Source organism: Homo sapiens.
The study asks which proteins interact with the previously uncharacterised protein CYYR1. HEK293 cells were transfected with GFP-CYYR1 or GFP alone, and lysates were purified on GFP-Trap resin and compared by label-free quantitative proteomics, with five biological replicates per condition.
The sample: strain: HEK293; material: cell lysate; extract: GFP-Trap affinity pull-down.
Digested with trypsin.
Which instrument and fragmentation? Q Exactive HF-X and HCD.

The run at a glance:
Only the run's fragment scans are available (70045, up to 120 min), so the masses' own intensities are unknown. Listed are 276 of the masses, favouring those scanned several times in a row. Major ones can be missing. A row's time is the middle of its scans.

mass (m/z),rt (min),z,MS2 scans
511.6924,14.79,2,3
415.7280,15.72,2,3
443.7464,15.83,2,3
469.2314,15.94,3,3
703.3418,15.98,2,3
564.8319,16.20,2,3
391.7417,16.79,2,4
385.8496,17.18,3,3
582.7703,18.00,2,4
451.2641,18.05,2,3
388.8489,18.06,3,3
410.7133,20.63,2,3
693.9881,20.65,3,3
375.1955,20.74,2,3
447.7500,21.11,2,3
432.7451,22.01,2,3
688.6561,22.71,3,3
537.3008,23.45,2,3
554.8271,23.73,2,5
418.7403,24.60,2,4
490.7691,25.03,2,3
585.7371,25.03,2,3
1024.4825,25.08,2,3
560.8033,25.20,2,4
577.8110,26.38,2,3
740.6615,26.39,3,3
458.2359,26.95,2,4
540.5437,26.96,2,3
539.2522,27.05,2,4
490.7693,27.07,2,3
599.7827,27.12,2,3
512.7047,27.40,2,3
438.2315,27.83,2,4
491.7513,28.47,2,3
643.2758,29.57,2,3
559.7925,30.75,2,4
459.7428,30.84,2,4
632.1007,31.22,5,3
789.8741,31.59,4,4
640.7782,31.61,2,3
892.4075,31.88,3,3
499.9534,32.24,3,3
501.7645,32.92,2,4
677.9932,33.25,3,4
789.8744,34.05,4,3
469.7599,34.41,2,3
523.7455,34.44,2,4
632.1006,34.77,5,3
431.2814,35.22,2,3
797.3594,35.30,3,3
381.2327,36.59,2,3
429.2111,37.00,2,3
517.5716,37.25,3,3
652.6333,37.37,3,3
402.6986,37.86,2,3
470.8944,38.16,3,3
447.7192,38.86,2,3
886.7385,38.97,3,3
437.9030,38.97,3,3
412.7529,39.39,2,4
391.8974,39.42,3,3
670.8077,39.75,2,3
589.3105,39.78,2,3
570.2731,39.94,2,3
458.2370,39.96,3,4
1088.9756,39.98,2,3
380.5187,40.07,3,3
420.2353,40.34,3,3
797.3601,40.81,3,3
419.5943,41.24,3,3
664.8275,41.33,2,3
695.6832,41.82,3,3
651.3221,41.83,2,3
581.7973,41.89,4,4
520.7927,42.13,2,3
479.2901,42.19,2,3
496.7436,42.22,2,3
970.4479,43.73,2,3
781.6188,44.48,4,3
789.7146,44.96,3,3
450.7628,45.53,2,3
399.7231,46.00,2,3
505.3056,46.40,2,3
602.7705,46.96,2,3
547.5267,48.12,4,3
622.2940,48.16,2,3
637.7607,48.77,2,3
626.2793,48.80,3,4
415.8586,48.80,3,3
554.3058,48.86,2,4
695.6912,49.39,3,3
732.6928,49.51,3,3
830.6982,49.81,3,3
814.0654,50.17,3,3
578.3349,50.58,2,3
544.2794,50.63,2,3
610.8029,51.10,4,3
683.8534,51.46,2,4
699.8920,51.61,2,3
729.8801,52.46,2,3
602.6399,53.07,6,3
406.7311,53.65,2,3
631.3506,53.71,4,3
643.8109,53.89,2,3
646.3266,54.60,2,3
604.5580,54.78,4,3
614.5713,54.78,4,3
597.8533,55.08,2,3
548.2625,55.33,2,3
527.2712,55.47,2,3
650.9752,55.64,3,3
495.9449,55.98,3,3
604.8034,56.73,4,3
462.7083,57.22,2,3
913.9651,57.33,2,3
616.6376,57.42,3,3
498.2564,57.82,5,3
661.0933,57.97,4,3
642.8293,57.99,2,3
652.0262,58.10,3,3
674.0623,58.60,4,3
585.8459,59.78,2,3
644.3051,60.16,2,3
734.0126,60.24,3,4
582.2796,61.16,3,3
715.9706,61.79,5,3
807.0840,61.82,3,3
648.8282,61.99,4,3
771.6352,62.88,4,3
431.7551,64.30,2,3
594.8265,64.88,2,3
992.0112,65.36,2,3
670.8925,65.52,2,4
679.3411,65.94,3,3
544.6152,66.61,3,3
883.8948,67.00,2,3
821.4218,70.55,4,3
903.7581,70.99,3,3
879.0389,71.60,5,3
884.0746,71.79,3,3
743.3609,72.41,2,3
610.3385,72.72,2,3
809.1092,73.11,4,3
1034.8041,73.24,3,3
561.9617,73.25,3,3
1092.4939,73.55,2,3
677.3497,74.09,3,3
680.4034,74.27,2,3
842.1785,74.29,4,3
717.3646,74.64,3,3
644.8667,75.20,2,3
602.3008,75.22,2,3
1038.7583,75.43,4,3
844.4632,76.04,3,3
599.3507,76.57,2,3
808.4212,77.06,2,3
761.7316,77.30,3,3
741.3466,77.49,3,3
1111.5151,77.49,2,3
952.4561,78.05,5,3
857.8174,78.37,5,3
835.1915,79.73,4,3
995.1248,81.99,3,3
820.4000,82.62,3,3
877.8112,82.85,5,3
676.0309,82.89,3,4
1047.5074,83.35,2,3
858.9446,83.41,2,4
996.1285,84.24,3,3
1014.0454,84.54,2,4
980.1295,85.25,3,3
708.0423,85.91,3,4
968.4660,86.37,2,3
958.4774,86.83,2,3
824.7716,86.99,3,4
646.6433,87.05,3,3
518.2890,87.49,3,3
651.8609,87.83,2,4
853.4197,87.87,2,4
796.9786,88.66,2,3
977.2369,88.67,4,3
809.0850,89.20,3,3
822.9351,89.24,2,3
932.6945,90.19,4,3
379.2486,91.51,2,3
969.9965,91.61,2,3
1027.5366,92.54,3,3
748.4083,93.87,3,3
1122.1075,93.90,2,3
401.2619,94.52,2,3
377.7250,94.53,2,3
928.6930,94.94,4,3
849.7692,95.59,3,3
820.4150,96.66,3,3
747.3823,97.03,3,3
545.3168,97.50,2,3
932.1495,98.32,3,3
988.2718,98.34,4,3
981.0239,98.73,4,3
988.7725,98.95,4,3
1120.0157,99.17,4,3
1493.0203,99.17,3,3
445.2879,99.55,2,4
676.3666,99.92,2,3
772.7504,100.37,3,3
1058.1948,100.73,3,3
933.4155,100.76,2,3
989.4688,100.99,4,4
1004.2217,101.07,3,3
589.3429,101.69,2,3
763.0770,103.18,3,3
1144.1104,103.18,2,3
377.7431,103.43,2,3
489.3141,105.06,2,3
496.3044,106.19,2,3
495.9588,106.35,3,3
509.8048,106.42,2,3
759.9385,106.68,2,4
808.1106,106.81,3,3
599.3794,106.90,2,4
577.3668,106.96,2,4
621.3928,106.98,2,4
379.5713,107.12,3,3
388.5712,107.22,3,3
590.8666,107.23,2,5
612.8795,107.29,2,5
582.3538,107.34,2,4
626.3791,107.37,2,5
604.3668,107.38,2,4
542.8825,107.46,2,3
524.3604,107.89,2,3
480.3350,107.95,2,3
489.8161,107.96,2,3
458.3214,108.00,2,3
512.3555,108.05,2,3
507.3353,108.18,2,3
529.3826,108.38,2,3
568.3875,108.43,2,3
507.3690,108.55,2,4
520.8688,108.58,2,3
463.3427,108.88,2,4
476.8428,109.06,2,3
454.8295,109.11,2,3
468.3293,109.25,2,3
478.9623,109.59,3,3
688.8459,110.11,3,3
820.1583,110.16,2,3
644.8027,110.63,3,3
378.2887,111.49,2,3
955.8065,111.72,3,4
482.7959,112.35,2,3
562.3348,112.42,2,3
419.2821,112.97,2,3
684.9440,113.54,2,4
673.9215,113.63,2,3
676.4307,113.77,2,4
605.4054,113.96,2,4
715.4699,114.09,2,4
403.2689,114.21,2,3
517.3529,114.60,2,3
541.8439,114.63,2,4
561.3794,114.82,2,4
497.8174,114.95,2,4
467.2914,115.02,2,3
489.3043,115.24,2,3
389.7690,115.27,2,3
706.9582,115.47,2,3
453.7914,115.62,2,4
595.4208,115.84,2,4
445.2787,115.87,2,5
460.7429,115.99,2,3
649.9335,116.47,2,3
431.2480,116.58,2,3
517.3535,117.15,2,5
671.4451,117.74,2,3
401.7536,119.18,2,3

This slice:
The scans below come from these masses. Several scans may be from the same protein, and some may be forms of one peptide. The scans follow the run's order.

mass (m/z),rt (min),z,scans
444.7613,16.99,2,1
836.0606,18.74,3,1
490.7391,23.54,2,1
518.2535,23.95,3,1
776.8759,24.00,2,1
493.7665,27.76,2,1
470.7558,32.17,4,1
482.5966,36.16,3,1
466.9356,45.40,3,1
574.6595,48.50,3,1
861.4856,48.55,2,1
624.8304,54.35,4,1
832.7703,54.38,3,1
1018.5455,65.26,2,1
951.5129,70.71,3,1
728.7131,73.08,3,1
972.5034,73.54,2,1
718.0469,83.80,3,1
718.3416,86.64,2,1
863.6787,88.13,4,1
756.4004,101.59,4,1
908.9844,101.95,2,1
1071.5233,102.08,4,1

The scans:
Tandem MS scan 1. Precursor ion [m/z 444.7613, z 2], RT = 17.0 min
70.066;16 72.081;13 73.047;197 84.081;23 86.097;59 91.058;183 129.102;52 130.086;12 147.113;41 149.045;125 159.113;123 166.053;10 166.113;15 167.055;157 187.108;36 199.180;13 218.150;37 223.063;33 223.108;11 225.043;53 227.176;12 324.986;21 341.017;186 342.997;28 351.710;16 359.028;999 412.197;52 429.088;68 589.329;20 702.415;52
Matched peaks: 147.113 [y1 +K], 589.329 [y5], 702.415 [y6 +I], 351.710 [y6^2], 187.108 [b2 +SV], 129.102 [y1-18], 130.086 [y1-17], 159.113 [a2], 72.081 [V immonium], 84.081 [K-17 immonium], 86.097 [L/I immonium]
Best candidate: SVIENAKK - fairly high, 90%

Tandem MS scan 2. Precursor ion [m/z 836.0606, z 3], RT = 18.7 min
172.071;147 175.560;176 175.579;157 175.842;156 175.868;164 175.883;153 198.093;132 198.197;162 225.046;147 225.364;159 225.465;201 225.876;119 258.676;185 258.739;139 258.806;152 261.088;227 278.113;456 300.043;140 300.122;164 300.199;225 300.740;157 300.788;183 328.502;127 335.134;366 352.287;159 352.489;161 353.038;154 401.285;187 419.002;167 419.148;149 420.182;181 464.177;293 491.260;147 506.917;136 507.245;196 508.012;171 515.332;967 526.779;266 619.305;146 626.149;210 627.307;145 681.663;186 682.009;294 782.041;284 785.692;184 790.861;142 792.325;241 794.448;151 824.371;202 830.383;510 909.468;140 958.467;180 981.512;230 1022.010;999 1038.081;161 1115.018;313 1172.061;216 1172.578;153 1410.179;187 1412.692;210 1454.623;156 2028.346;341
Matched peaks: 619.305 [y5], 981.512 [y8 +PHK], 491.260 [y8^2], 526.779 [y9^2 +A], 1022.010 [y17^2], 1172.061 [y20^2 +NGE], 278.113 [b2 +YN], 335.134 [b3 +G], 464.177 [b4 +E], 1454.623 [b12], 261.088 [b2-17], 830.383 [p-17^3]
Best candidate: YNGEPEHIERNDAPHKNTQEK - fairly high, 90%

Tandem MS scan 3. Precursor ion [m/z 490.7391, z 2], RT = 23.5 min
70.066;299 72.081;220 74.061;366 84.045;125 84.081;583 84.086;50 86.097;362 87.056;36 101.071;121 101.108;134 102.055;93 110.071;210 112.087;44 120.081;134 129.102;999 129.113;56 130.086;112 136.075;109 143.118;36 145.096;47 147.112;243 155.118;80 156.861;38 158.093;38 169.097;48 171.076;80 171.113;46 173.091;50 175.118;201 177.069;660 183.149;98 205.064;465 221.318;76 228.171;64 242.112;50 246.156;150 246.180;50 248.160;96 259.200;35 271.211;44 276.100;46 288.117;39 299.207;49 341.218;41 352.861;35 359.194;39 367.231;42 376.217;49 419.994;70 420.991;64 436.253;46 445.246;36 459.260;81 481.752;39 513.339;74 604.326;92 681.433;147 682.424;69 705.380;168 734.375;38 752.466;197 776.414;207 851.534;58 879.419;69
Matched peaks: 147.112 [y1 +K], 248.160 [y2 +T], 376.217 [y3 +Q], 604.326 [y5 +DL], 705.380 [y6 +T], 776.414 [y7 +A], 879.419 [y8 +C], 205.064 [b2 +TC], 276.100 [b3 +A], 129.102 [y1-18], 130.086 [y1-17], 359.194 [y3-17], 74.061 [a1], 177.069 [a2], 288.117 [ATD internal], 84.045 [Q-17 immonium], 84.081 [K-17 immonium], 86.097 [L/I immonium], 101.071 [Q immonium], 101.108 [K immonium]
Best candidate: TCATDLQTK - high, 99%
Another precursor seems to contribute: KVAPAPAVVK [z=2] - 228.171 [b2], 246.180 [y2], 299.207 [b3], 513.339 [y5], 752.466 [y8], 851.534 [y9]

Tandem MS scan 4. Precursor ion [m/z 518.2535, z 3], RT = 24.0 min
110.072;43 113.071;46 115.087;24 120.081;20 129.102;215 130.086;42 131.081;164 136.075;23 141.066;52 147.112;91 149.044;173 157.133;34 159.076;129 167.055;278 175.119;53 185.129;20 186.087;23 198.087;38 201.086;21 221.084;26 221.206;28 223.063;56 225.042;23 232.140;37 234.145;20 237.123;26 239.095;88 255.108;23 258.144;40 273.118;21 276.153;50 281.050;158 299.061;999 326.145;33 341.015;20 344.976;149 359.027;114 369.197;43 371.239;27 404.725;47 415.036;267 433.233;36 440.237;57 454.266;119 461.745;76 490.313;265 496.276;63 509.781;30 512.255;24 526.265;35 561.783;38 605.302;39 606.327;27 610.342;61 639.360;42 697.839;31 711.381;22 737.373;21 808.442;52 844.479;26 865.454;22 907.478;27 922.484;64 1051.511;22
Matched peaks: 175.119 [y1 +R], 232.140 [y2 +G], 369.197 [y3 +H], 440.237 [y4 +A], 610.342 [y6 +GL], 711.381 [y7 +T], 808.442 [y8 +P], 404.725 [y8^2], 865.454 [y9 +G], 433.233 [y9^2], 922.484 [y10 +G], 461.745 [y10^2], 1051.511 [y11 +E], 526.265 [y11^2], 561.783 [y12^2 +A], 605.302 [y13^2 +S], 697.839 [y16^2 +GGA], 159.076 [b2 +GT], 273.118 [b4 +GG], 141.066 [b2-18], 198.087 [b3-18], 255.108 [b4-18], 326.145 [b5-18], 131.081 [a2], 512.255 [p-18^3], 186.087 [GGA internal], 110.072 [H immonium]
Best candidate: GTGGASAEGGPTGLAHGR - high, 99%

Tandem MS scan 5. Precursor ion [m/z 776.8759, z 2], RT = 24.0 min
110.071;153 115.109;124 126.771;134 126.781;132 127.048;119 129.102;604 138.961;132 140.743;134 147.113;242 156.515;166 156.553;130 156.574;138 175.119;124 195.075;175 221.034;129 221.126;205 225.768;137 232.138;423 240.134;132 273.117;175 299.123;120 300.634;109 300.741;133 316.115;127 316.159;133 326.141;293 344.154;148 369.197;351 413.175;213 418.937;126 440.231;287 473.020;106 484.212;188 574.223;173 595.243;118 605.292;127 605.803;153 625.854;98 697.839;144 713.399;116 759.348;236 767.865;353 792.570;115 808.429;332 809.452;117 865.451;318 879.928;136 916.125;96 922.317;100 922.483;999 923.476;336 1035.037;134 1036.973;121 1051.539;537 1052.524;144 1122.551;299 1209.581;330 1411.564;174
The same neutral mass as scan 4, at another charge and at about the same time. The peaks in common include that scan's y2, y3, y4, y8, y9, y10, y13^2 and y16^2.
Matched peaks: 175.119 [y1 +R], 232.138 [y2 +G], 369.197 [y3 +H], 440.231 [y4 +A], 808.429 [y8], 865.451 [y9 +G], 922.483 [y10 +G], 1051.539 [y11 +E], 1122.551 [y12 +A], 1209.581 [y13 +S], 605.292 [y13^2], 697.839 [y16^2 +GGA], 273.117 [b4], 344.154 [b5 +A], 326.141 [b5-18], 413.175 [b6-18], 484.212 [b7-18], 316.159 [a5], 767.865 [p-18^2], 110.071 [H immonium]
Best candidate: GTGGASAEGGPTGLAHGR - high, 99%

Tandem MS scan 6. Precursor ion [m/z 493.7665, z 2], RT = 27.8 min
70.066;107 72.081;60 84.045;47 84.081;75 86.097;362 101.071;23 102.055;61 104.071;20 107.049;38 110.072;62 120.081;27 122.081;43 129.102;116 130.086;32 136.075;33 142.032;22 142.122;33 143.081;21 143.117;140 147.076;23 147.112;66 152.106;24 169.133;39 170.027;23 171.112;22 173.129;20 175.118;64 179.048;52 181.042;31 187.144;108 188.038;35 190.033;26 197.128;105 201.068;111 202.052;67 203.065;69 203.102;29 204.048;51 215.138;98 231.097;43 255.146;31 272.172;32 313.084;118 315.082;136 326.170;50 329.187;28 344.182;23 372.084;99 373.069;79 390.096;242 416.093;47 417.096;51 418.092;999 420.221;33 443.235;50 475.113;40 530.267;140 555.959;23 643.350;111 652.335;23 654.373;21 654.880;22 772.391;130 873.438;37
Matched peaks: 175.118 [y1 +R], 272.172 [y2 +P], 443.235 [y4 +GN], 530.267 [y5 +S], 643.350 [y6 +L], 772.391 [y7 +E], 873.438 [y8 +T], 215.138 [b2 +LT], 344.182 [b3 +E], 255.146 [y2-17], 197.128 [b2-18], 326.170 [b3-18], 187.144 [a2], 70.066 [P immonium], 84.045 [E-18 immonium], 86.097 [L/I immonium], 102.055 [E immonium]
Best candidate: LTELSGNPR - high, 99%

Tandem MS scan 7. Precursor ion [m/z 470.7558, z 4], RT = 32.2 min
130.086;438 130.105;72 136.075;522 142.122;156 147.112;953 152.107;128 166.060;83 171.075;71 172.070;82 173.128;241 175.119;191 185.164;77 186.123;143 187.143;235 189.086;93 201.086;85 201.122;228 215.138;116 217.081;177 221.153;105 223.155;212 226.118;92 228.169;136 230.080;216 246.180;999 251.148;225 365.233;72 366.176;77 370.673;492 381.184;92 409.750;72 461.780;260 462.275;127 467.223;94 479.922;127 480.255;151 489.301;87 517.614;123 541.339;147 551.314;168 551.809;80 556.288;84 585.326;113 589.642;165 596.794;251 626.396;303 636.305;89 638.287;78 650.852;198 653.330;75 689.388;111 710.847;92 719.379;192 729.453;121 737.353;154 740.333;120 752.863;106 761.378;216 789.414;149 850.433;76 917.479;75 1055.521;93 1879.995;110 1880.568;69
Matched peaks: 147.112 [y1 +K], 246.180 [y2 +V], 489.301 [y4 +KD], 789.414 [y6 +YH], 917.479 [y7 +Q], 650.852 [y11^2], 719.379 [y12^2 +H], 479.922 [y12^3], 517.614 [y13^3 +I], 589.642 [y15^3 +TD], 215.138 [b2 +LT], 850.433 [b8], 130.086 [y1-17], 228.169 [y2-18], 187.143 [a2], 1879.995 [p], 366.176 [DIH internal], 381.184 [HKD internal], 467.223 [TDIH internal], 480.255 [HKDV internal], 136.075 [Y immonium]
Best candidate: LTDIHGNVLQYHKDVK - high, 99%

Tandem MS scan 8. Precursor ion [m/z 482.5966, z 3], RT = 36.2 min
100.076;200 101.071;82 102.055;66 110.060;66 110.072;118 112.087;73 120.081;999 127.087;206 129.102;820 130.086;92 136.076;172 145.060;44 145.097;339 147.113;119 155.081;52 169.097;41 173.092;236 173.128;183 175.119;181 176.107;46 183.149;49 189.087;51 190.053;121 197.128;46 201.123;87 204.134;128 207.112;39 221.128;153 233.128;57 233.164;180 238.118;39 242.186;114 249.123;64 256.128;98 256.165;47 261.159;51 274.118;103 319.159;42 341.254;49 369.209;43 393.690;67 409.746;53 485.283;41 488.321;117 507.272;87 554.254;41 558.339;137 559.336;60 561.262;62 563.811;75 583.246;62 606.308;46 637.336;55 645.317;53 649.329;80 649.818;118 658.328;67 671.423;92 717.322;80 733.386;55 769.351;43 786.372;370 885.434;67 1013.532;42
Matched peaks: no ion series assigned
Best candidate: none found

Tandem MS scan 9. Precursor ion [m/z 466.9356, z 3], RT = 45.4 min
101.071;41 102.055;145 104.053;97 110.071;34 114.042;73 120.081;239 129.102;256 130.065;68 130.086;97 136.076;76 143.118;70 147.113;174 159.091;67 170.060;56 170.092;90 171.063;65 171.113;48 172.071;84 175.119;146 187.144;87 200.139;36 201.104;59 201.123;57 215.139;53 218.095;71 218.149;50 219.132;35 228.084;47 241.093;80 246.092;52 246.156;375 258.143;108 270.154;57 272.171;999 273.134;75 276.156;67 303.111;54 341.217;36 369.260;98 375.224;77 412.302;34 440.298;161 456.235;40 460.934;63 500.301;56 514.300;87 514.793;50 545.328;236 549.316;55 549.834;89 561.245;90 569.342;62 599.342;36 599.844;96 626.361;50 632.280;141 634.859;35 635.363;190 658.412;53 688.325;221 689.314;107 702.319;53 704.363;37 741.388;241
Matched peaks: 147.113 [y1 +K], 276.156 [y2 +E], 375.224 [y3 +V], 545.328 [y5 +GI], 658.412 [y6 +L], 369.260 [b3 +RVI], 440.298 [b4 +A], 569.342 [b5 +E], 626.361 [b6 +G], 741.388 [b7 +D], 129.102 [y1-18], 130.086 [y1-17], 258.143 [y2-18], 120.081 [b2-17^2], 412.302 [a4], 460.934 [p-18^3], 102.055 [E immonium]
Best candidate: RVIAEGDLGIVEK - high, 99%

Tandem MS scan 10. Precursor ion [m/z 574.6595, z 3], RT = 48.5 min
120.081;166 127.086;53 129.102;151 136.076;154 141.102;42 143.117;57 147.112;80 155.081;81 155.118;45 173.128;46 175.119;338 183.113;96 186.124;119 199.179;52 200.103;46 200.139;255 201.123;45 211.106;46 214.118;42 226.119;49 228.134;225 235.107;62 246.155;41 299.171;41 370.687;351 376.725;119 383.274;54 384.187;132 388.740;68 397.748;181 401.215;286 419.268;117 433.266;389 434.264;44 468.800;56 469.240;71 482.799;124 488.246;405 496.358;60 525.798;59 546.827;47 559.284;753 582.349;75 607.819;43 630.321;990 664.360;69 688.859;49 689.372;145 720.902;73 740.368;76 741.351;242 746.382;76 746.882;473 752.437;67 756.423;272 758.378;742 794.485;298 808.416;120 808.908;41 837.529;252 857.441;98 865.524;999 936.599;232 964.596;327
Matched peaks: 175.119 [y1 +R], 401.215 [y3 +PE], 488.246 [y4 +S], 559.284 [y5 +A], 630.321 [y6 +A], 758.378 [y7 +Q], 857.441 [y8 +V], 383.274 [b3 +LLR], 496.358 [b4 +L], 794.485 [b8], 397.748 [b8^2], 865.524 [b9 +A], 433.266 [b9^2], 964.596 [b10 +V], 482.799 [b10^2], 546.827 [b11^2 +Q], 582.349 [b12^2 +A], 384.187 [y3-17], 740.368 [y7-18], 741.351 [y7-17], 370.687 [y7-18^2], 388.740 [b8-18^2], 199.179 [a2], 837.529 [a9], 936.599 [a10], 127.086 [PG-28 internal], 155.081 [PG internal], 200.103 [QA internal], 200.139 [VQ-28 internal], 228.134 [VQ internal], 299.171 [AVQ internal], 469.240 [PGSGAV internal]
Best candidate: LLRLPGSGAVQAASPER - high, 99%

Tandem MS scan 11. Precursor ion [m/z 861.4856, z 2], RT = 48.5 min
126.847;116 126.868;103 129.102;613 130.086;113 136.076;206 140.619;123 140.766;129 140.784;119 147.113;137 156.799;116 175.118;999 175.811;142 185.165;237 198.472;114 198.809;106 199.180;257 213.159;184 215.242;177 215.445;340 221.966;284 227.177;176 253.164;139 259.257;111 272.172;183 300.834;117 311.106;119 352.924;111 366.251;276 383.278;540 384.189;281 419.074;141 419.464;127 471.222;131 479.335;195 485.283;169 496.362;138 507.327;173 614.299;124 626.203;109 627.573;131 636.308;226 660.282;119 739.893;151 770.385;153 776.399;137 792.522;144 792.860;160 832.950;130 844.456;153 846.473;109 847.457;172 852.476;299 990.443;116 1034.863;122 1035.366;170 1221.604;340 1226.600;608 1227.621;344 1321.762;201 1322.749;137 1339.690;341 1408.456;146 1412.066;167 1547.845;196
The same neutral mass as scan 10, at another charge and at about the same time. The peaks in common include scan 10's b3, b4 and y1.
Matched peaks: 175.118 [y1 +R], 1226.600 [y13], 1339.690 [y14 +L], 227.177 [b2 +LL], 383.278 [b3 +R], 496.362 [b4 +L], 1321.762 [b14], 1547.845 [b16 +PE], 384.189 [y3-17], 471.222 [y4-17], 739.893 [y15-17^2], 366.251 [b3-17], 479.335 [b4-17], 199.180 [a2], 852.476 [p-18^2]
Best candidate: LLRLPGSGAVQAASPER - fairly high, 90%

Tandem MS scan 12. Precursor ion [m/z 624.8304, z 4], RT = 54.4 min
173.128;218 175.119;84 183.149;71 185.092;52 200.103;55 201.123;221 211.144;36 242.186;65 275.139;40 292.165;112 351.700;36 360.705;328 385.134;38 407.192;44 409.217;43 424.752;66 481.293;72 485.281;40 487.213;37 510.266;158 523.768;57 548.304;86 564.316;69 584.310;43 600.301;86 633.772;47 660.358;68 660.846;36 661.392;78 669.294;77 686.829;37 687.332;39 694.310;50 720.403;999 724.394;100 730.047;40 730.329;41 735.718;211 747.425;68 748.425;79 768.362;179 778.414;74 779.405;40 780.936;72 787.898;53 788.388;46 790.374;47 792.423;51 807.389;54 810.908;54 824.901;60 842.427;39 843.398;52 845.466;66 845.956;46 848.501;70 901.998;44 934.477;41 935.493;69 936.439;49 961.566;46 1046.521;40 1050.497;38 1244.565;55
Matched peaks: 175.119 [y1 +R], 409.217 [y3 +SF], 510.266 [y4 +T], 720.403 [y6 +PL], 360.705 [y6^2], 848.501 [y7 +K], 424.752 [y7^2], 961.566 [y8 +I], 481.293 [y8^2], 660.358 [y11^2 +END], 724.394 [y12^2 +K], 780.936 [y13^2 +L], 845.466 [y14^2 +E], 901.998 [y15^2 +L], 735.718 [y19^3], 778.414 [y20^3 +K], 292.165 [b2 +YK], 407.192 [b3 +D], 694.310 [b6 +GTE], 807.389 [b7 +L], 936.439 [b8 +E], 768.362 [b13^2], 824.901 [b14^2 +I], 351.700 [y6-18^2], 275.139 [b2-17], 790.374 [b7-17], 183.149 [PL-28 internal], 211.144 [PL internal], 242.186 [LK internal], 487.213 [KEND internal]
Best candidate: YKDGTELELKENDIKPLTSFR - high, 99%

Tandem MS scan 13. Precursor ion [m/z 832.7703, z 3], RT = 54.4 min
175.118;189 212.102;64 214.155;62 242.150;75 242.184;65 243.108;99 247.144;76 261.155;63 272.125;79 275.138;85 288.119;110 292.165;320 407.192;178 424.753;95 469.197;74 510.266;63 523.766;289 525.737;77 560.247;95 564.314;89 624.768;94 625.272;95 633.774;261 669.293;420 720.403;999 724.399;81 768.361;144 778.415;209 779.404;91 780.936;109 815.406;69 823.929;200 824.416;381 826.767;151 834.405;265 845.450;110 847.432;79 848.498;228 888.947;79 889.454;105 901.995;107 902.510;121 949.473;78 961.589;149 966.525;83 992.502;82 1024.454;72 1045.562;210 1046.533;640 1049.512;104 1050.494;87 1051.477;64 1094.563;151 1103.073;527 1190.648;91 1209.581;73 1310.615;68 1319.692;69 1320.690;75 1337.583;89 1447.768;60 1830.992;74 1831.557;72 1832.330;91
Same neutral mass as scan 12, in a different charge state and at about the same time. The peaks in common include that scan's y6, y7, y7^2, y12^2, y13^2, y14^2, y15^2 and y20^3.
Matched peaks: 175.118 [y1 +R], 510.266 [y4 +TSF], 720.403 [y6 +PL], 848.498 [y7 +K], 424.753 [y7^2], 961.589 [y8 +I], 1190.648 [y10 +ND], 1319.692 [y11 +E], 724.399 [y12^2 +K], 780.936 [y13^2 +L], 845.450 [y14^2 +E], 901.995 [y15^2 +L], 966.525 [y16^2 +E], 1045.562 [y18^2 +GT], 1103.073 [y19^2 +D], 778.415 [y20^3 +K], 292.165 [b2 +YK], 407.192 [b3 +D], 1049.512 [b9], 768.361 [b13^2], 888.947 [b15^2 +IK], 1094.563 [y19-17^2], 275.138 [b2-17], 826.767 [p-18^3], 242.184 [LK internal], 288.119 [GTE internal], 889.454 [b15^2 M+1], 1320.690 [y11 M+1]
Best candidate: YKDGTELELKENDIKPLTSFR - high, 99%

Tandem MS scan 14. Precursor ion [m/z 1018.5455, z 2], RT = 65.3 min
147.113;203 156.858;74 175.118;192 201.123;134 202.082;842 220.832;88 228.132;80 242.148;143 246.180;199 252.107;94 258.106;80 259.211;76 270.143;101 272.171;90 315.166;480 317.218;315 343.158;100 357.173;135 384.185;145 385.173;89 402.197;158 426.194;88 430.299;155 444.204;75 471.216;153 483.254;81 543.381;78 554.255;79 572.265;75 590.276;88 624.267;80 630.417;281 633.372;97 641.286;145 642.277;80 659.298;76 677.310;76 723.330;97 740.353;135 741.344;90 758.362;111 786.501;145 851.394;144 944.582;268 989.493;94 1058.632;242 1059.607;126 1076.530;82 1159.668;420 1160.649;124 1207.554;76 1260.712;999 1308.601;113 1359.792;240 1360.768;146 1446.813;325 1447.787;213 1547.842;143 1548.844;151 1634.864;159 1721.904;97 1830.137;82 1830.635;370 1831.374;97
Matched peaks: 147.113 [y1 +K], 246.180 [y2 +V], 317.218 [y3 +A], 430.299 [y4 +L], 543.381 [y5 +L], 630.417 [y6 +S], 786.501 [y8 +GV], 944.582 [y10 +GT], 1058.632 [y11 +N], 1159.668 [y12 +T], 1260.712 [y13 +T], 1359.792 [y14 +V], 1446.813 [y15 +S], 1547.842 [y16 +T], 1721.904 [y18 +SS], 202.082 [b2 +SN], 315.166 [b3 +L], 402.197 [b4 +S], 590.276 [b6 +ST], 677.310 [b7 +S], 384.185 [b4-18], 385.173 [b4-17], 471.216 [b5-18], 572.265 [b6-18], 659.298 [b7-18], 758.362 [b8-18], 201.123 [LS internal], 228.132 [NL internal], 1548.844 [y16 M+1]
Best candidate: SNLSSTSVTTNGTGVSLLAVK - high, 99%

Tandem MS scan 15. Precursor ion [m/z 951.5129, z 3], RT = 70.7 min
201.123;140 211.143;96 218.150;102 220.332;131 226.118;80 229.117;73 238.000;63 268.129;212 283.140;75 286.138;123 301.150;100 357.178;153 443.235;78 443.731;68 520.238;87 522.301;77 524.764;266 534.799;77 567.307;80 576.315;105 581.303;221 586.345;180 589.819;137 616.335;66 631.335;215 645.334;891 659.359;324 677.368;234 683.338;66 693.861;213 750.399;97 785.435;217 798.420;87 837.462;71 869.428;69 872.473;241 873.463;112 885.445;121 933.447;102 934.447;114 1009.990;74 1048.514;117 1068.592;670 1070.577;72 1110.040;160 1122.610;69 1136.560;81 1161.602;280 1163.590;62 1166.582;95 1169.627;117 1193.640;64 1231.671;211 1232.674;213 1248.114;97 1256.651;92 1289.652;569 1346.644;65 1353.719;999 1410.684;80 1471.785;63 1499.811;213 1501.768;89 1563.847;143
Matched peaks: 218.150 [y2 +AK], 785.435 [y7], 872.473 [y8 +S], 1068.592 [y10 +PV], 534.799 [y10^2], 1169.627 [y11 +T], 1256.651 [y12 +S], 1353.719 [y13 +P], 677.368 [y13^2], 1563.847 [y15 +PL], 522.301 [b5], 659.359 [b6 +H], 885.445 [b8 +PE], 443.235 [b8^2], 1048.514 [b9 +Y], 524.764 [b9^2], 1161.602 [b10 +L], 581.303 [b10^2], 1289.652 [b11 +Q], 645.334 [b11^2], 693.861 [b12^2 +P], 1499.811 [b13 +L], 750.399 [b13^2], 201.123 [y2-17], 576.315 [y11-18^2], 837.462 [y16-18^2], 211.143 [PL internal], 226.118 [QP internal], 229.117 [LD internal], 268.129 [PST-18 internal], 286.138 [PST internal]
Best candidate: TGHILHPEYLQPLPSTPVSPIELDAK - high, 99%

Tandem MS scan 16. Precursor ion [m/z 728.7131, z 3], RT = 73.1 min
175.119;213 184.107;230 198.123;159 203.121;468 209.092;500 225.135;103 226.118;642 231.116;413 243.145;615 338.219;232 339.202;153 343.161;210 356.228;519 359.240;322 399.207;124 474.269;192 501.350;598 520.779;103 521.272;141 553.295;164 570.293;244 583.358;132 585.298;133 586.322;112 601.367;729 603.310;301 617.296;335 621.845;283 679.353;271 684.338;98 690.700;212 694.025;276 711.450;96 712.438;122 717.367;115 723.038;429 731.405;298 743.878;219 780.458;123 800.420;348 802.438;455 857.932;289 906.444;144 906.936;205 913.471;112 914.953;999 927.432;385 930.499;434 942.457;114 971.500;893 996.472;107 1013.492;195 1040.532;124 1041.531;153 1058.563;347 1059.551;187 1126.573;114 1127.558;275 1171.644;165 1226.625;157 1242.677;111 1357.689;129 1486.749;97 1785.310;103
Matched peaks: 175.119 [y1 +R], 359.240 [y3 +LA], 474.269 [y4 +D], 603.310 [y5 +E], 731.405 [y6 +K], 802.438 [y7 +A], 930.499 [y8 +Q], 1058.563 [y9 +Q], 1171.644 [y10 +L], 586.322 [y10^2], 1242.677 [y11 +A], 621.845 [y11^2], 1357.689 [y12 +D], 679.353 [y12^2], 1486.749 [y13 +E], 743.878 [y13^2], 800.420 [y14^2 +L], 857.932 [y15^2 +D], 914.953 [y16^2 +N], 971.500 [y17^2 +L], 690.700 [y18^3 +K], 243.145 [b2 +NK], 356.228 [b3 +L], 585.298 [b5 +ND], 942.457 [b8 +LED], 1013.492 [b9 +A], 1126.573 [b10 +L], 913.471 [y8-17], 1041.531 [y9-17], 520.779 [y9-18^2], 521.272 [y9-17^2], 906.444 [y16-17^2], 225.135 [b2-18], 226.118 [b2-17], 338.219 [b3-18], 339.202 [b3-17], 996.472 [b9-17], 723.038 [p-17^3], 343.161 [LND internal]
Best candidate: NKLNDLEDALQQAKEDLAR - high, 99%
Another precursor seems to contribute: MVVSIGWNPYYK [z=2] - 231.116 [b2], 570.293 [y4], 684.338 [y5], 927.432 [y7], 1127.558 [y9], 1226.625 [y10]

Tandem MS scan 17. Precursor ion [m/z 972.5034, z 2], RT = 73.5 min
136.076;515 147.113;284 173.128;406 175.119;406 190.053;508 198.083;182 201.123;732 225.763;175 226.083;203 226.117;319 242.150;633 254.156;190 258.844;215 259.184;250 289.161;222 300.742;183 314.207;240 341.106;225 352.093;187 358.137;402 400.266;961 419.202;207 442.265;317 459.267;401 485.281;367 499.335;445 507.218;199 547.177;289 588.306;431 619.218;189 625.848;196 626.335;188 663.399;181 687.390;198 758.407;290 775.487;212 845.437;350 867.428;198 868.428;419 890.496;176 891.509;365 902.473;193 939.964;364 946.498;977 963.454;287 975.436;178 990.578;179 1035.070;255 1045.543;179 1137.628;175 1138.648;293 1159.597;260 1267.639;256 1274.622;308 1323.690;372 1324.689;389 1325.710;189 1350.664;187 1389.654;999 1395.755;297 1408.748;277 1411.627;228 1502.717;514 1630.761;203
Matched peaks: 175.119 [y1 +R], 289.161 [y2 +N], 459.267 [y4 +GI], 588.306 [y5 +E], 687.390 [y6 +V], 758.407 [y7 +A], 845.437 [y8 +S], 946.498 [y9 +T], 1045.543 [y10 +V], 1159.597 [y11 +N], 1274.622 [y12 +D], 1389.654 [y13 +D], 1502.717 [y14 +I], 201.123 [b2 +TV], 314.207 [b3 +L], 442.265 [b4 +Q], 173.128 [a2]
Best candidate: TVLQIDDNVTSAVEGINR - high, 99%

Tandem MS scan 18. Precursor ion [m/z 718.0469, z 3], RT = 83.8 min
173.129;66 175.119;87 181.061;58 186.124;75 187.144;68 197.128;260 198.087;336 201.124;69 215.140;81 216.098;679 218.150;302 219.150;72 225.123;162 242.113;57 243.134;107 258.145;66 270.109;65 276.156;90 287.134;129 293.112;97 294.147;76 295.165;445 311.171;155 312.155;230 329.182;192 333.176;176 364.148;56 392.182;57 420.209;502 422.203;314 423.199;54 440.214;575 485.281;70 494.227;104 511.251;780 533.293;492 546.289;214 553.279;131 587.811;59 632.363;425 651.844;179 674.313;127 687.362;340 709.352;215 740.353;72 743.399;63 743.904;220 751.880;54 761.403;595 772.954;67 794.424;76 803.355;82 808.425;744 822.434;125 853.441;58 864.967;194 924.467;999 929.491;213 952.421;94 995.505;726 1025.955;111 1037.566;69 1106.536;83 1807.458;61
Matched peaks: 295.165 [y2 +YL], 201.124 [b2 +IS], 740.353 [b7], 853.441 [b8 +L], 1037.566 [b10 +AL], 587.811 [b11^2 +H], 651.844 [b12^2 +Q], 687.362 [b13^2 +A], 743.904 [b14^2 +L], 808.425 [b15^2 +E], 864.967 [b16^2 +L], 929.491 [b17^2 +E], 761.403 [y6-18], 173.129 [a2]
Best candidate: ISSHSDLLALHQALELEYL - high, 99%

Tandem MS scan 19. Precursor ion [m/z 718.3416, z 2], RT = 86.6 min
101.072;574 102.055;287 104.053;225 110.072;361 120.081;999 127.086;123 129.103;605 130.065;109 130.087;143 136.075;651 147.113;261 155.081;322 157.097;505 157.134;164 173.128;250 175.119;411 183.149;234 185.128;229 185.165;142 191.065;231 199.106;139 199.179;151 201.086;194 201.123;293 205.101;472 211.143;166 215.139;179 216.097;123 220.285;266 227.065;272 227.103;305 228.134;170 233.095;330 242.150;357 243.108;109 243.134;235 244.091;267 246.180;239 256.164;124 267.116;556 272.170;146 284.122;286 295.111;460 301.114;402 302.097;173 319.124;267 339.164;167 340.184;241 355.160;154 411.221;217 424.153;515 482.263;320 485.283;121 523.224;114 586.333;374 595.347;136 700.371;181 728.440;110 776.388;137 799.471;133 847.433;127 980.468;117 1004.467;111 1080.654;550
Matched peaks: 191.065 [y2 +DG], 319.124 [y3 +Q], 295.111 [b2 +MY], 424.153 [b3 +E], 523.224 [b4 +V], 1004.467 [b9], 301.114 [y3-18], 302.097 [y3-17], 267.116 [a2], 256.164 [LAA internal], 340.184 [PEL internal], 411.221 [PELA internal], 482.263 [PELAA internal], 595.347 [PELAAI internal], 101.072 [Q immonium], 102.055 [E immonium], 104.053 [M immonium], 136.075 [Y immonium]
Best candidate: MYEVPELAAIQDG - high, 99%

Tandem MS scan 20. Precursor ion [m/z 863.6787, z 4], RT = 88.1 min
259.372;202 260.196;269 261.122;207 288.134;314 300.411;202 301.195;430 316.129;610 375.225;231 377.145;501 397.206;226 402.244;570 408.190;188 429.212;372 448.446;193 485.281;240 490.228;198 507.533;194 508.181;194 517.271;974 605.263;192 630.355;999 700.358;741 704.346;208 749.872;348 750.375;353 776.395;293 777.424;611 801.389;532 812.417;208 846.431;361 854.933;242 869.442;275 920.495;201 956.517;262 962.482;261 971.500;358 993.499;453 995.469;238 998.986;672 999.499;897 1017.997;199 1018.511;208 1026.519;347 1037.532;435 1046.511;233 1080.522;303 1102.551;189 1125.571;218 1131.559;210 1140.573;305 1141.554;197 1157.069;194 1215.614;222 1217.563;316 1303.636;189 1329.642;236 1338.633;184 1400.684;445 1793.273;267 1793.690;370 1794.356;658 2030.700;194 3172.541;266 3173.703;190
Matched peaks: 402.244 [y3 +NLR], 517.271 [y4 +N[Deamidated]], 630.355 [y5 +I], 777.424 [y6 +F], 993.499 [y8 +ES], 1140.573 [y9 +F], 1303.636 [y10 +Y], 1400.684 [y11 +P], 316.129 [b2 +WE], 429.212 [b3 +L], 1026.519 [b17^2], 1017.997 [b17-17^2], 288.134 [a2], 408.190 [PYF internal], 490.228 [FIN[Deamidated]N internal]
Best candidate: WELLQQVDTSTRTHNLEPYFESFIN[Deamidated]NLR - fairly high, 85%

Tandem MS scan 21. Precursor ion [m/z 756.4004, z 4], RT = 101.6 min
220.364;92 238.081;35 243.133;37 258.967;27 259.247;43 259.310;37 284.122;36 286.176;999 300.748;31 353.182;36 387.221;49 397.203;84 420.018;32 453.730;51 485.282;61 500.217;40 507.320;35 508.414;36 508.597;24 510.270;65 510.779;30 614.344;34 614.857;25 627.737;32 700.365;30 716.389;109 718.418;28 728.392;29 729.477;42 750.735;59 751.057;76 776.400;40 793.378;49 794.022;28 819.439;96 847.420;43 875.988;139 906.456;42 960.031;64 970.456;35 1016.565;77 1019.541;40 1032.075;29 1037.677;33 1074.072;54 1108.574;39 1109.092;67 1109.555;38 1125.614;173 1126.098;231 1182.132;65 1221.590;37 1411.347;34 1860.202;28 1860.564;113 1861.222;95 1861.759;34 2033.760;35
Matched peaks: 286.176 [y3 +PGL], 387.221 [y4 +T], 793.378 [b7], 397.203 [b7^2], 906.456 [b8 +I], 453.730 [b8^2], 1019.541 [b9 +L], 510.270 [b9^2], 819.439 [b15^2], 875.988 [b16^2 +L], 960.031 [b18^2 +PA], 1016.565 [b19^2 +L], 1074.072 [b20^2 +D], 716.389 [b20^3], 1125.614 [b21^2 +C], 750.735 [b21^3], 1182.132 [b22^2 +L], 284.122 [b3-18], 243.133 [LE internal], 718.418 [PKEHIL internal]
Best candidate: DSVPKEHILPSLAHLLPALDCLEGSTPGL - fairly high, 90%

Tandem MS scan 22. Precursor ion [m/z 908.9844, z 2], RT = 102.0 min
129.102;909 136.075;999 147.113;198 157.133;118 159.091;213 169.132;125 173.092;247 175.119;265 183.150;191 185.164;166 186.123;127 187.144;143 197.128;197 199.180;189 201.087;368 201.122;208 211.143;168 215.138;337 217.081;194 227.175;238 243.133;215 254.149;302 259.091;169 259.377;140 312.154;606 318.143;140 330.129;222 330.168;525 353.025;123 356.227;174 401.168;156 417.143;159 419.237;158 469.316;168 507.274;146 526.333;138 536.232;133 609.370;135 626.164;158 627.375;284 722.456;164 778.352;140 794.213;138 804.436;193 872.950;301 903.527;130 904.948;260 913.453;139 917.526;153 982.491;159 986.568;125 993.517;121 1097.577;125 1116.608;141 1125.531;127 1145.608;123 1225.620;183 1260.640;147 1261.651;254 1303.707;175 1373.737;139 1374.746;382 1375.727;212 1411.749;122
Matched peaks: no ion series assigned
Best candidate: no peptide assigned

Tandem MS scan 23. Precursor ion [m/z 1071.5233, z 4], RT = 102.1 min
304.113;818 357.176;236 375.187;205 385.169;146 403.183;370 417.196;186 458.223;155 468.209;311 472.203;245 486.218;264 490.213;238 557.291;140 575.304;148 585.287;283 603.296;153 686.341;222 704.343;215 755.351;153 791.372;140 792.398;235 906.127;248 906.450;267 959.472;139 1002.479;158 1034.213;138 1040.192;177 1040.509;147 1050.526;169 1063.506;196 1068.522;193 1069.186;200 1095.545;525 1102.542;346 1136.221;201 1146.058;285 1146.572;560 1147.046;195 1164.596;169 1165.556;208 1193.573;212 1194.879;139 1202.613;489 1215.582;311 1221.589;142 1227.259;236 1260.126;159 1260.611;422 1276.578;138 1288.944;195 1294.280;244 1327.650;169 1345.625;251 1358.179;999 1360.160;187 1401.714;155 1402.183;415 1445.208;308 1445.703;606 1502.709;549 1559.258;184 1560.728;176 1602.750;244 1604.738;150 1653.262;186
Matched peaks: 792.398 [y7], 1068.522 [y9 +FE], 1215.582 [y10 +F], 1095.545 [y19^2], 1146.058 [y20^2 +T], 1202.613 [y21^2 +L], 1260.126 [y22^2 +D], 1358.179 [y24^2 +PV], 1401.714 [y25^2 +S], 1445.208 [y26^2 +S], 1502.709 [y27^2 +D], 1559.258 [y28^2 +L], 1102.542 [y30^3 +TS], 1164.596 [y32^3 +SV], 1193.573 [y33^3 +S], 1227.259 [y34^3 +T], 304.113 [b3 +SSE], 403.183 [b4 +V], 490.213 [b5 +S], 603.296 [b6 +L], 704.343 [b7 +T], 791.372 [b8 +S], 1165.556 [b12], 1050.526 [y9-18], 385.169 [b4-18], 472.203 [b5-18], 585.287 [b6-18], 686.341 [b7-18], 959.472 [b10-18], 1260.611 [b13-18], 375.187 [a4], 575.304 [a6], 417.196 [TSLD internal], 1445.703 [y26^2 M+1]
Best candidate: SSEVSLTSSVTSLDSSPVDLTPRPGSHTIEFFEMCANLIK with an M+1 precursor - fairly high, 90%

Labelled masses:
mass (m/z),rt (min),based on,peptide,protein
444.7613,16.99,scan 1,SVIENAKK,IMMT
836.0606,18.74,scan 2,YNGEPEHIERNDAPHKNTQEK,LBR
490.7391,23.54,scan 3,TCATDLQTK,BPNT1
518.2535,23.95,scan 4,GTGGASAEGGPTGLAHGR,ZNF503
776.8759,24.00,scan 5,GTGGASAEGGPTGLAHGR,ZNF503
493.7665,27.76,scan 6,LTELSGNPR,GTF2H2C (or a close relative)
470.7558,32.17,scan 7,LTDIHGNVLQYHKDVK,BPNT1
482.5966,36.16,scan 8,unlabelled,-
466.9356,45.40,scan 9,RVIAEGDLGIVEK,BPNT1
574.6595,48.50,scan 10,LLRLPGSGAVQAASPER,YRDC
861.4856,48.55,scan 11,LLRLPGSGAVQAASPER,YRDC
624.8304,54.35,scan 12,YKDGTELELKENDIKPLTSFR,LBR
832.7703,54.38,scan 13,YKDGTELELKENDIKPLTSFR,LBR
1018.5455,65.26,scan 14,SNLSSTSVTTNGTGVSLLAVK,a variant or close relative of EYA4
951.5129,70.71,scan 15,TGHILHPEYLQPLPSTPVSPIELDAK,ZNF503
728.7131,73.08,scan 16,NKLNDLEDALQQAKEDLAR,"KRT1 (or a close relative), a contaminant"
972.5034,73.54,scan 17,TVLQIDDNVTSAVEGINR,TOMM34
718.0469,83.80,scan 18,ISSHSDLLALHQALELEYL,EYA4
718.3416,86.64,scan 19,MYEVPELAAIQDG,ASB3
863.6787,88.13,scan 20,WELLQQVDTSTRTHNLEPYFESFIN[Deamidated]NLR,"KRT1 (or a close relative), a contaminant"
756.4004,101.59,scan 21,DSVPKEHILPSLAHLLPALDCLEGSTPGL,HDHD3
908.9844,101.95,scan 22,unlabelled,-
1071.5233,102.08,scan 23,SSEVSLTSSVTSLDSSPVDLTPRPGSHTIEFFEMCANLIK with an M+1 precursor,PRKAA1

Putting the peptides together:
- Scans 2, 12 and 13: 2 peptides of Delta(14)-sterol reductase LBR (LBR, Q14739). These scans cover residues 41-61 and 132-152 of its 615 residues.
- Scans 3, 7 and 9: 3 peptides of 3'(2'),5'-bisphosphate nucleotidase 1 (BPNT1, O95861). These scans cover residues 28-49 and 262-277 of its 308 residues.
- Scans 4, 5 and 15: 2 peptides of Zinc finger protein 503 (ZNF503, Q96F45). These scans cover residues 84-109 and 266-283 of its 646 residues.
- Scans 14 and 18: 2 peptides of Protein phosphatase EYA4 (EYA4, O95677) or of its close relatives.
- Scans 16 and 20: 2 peptides of Keratin, type II cytoskeletal 1 (KRT1, P04264), a common contaminant. These scans cover residues 212-239 and 442-460 of its 644 residues.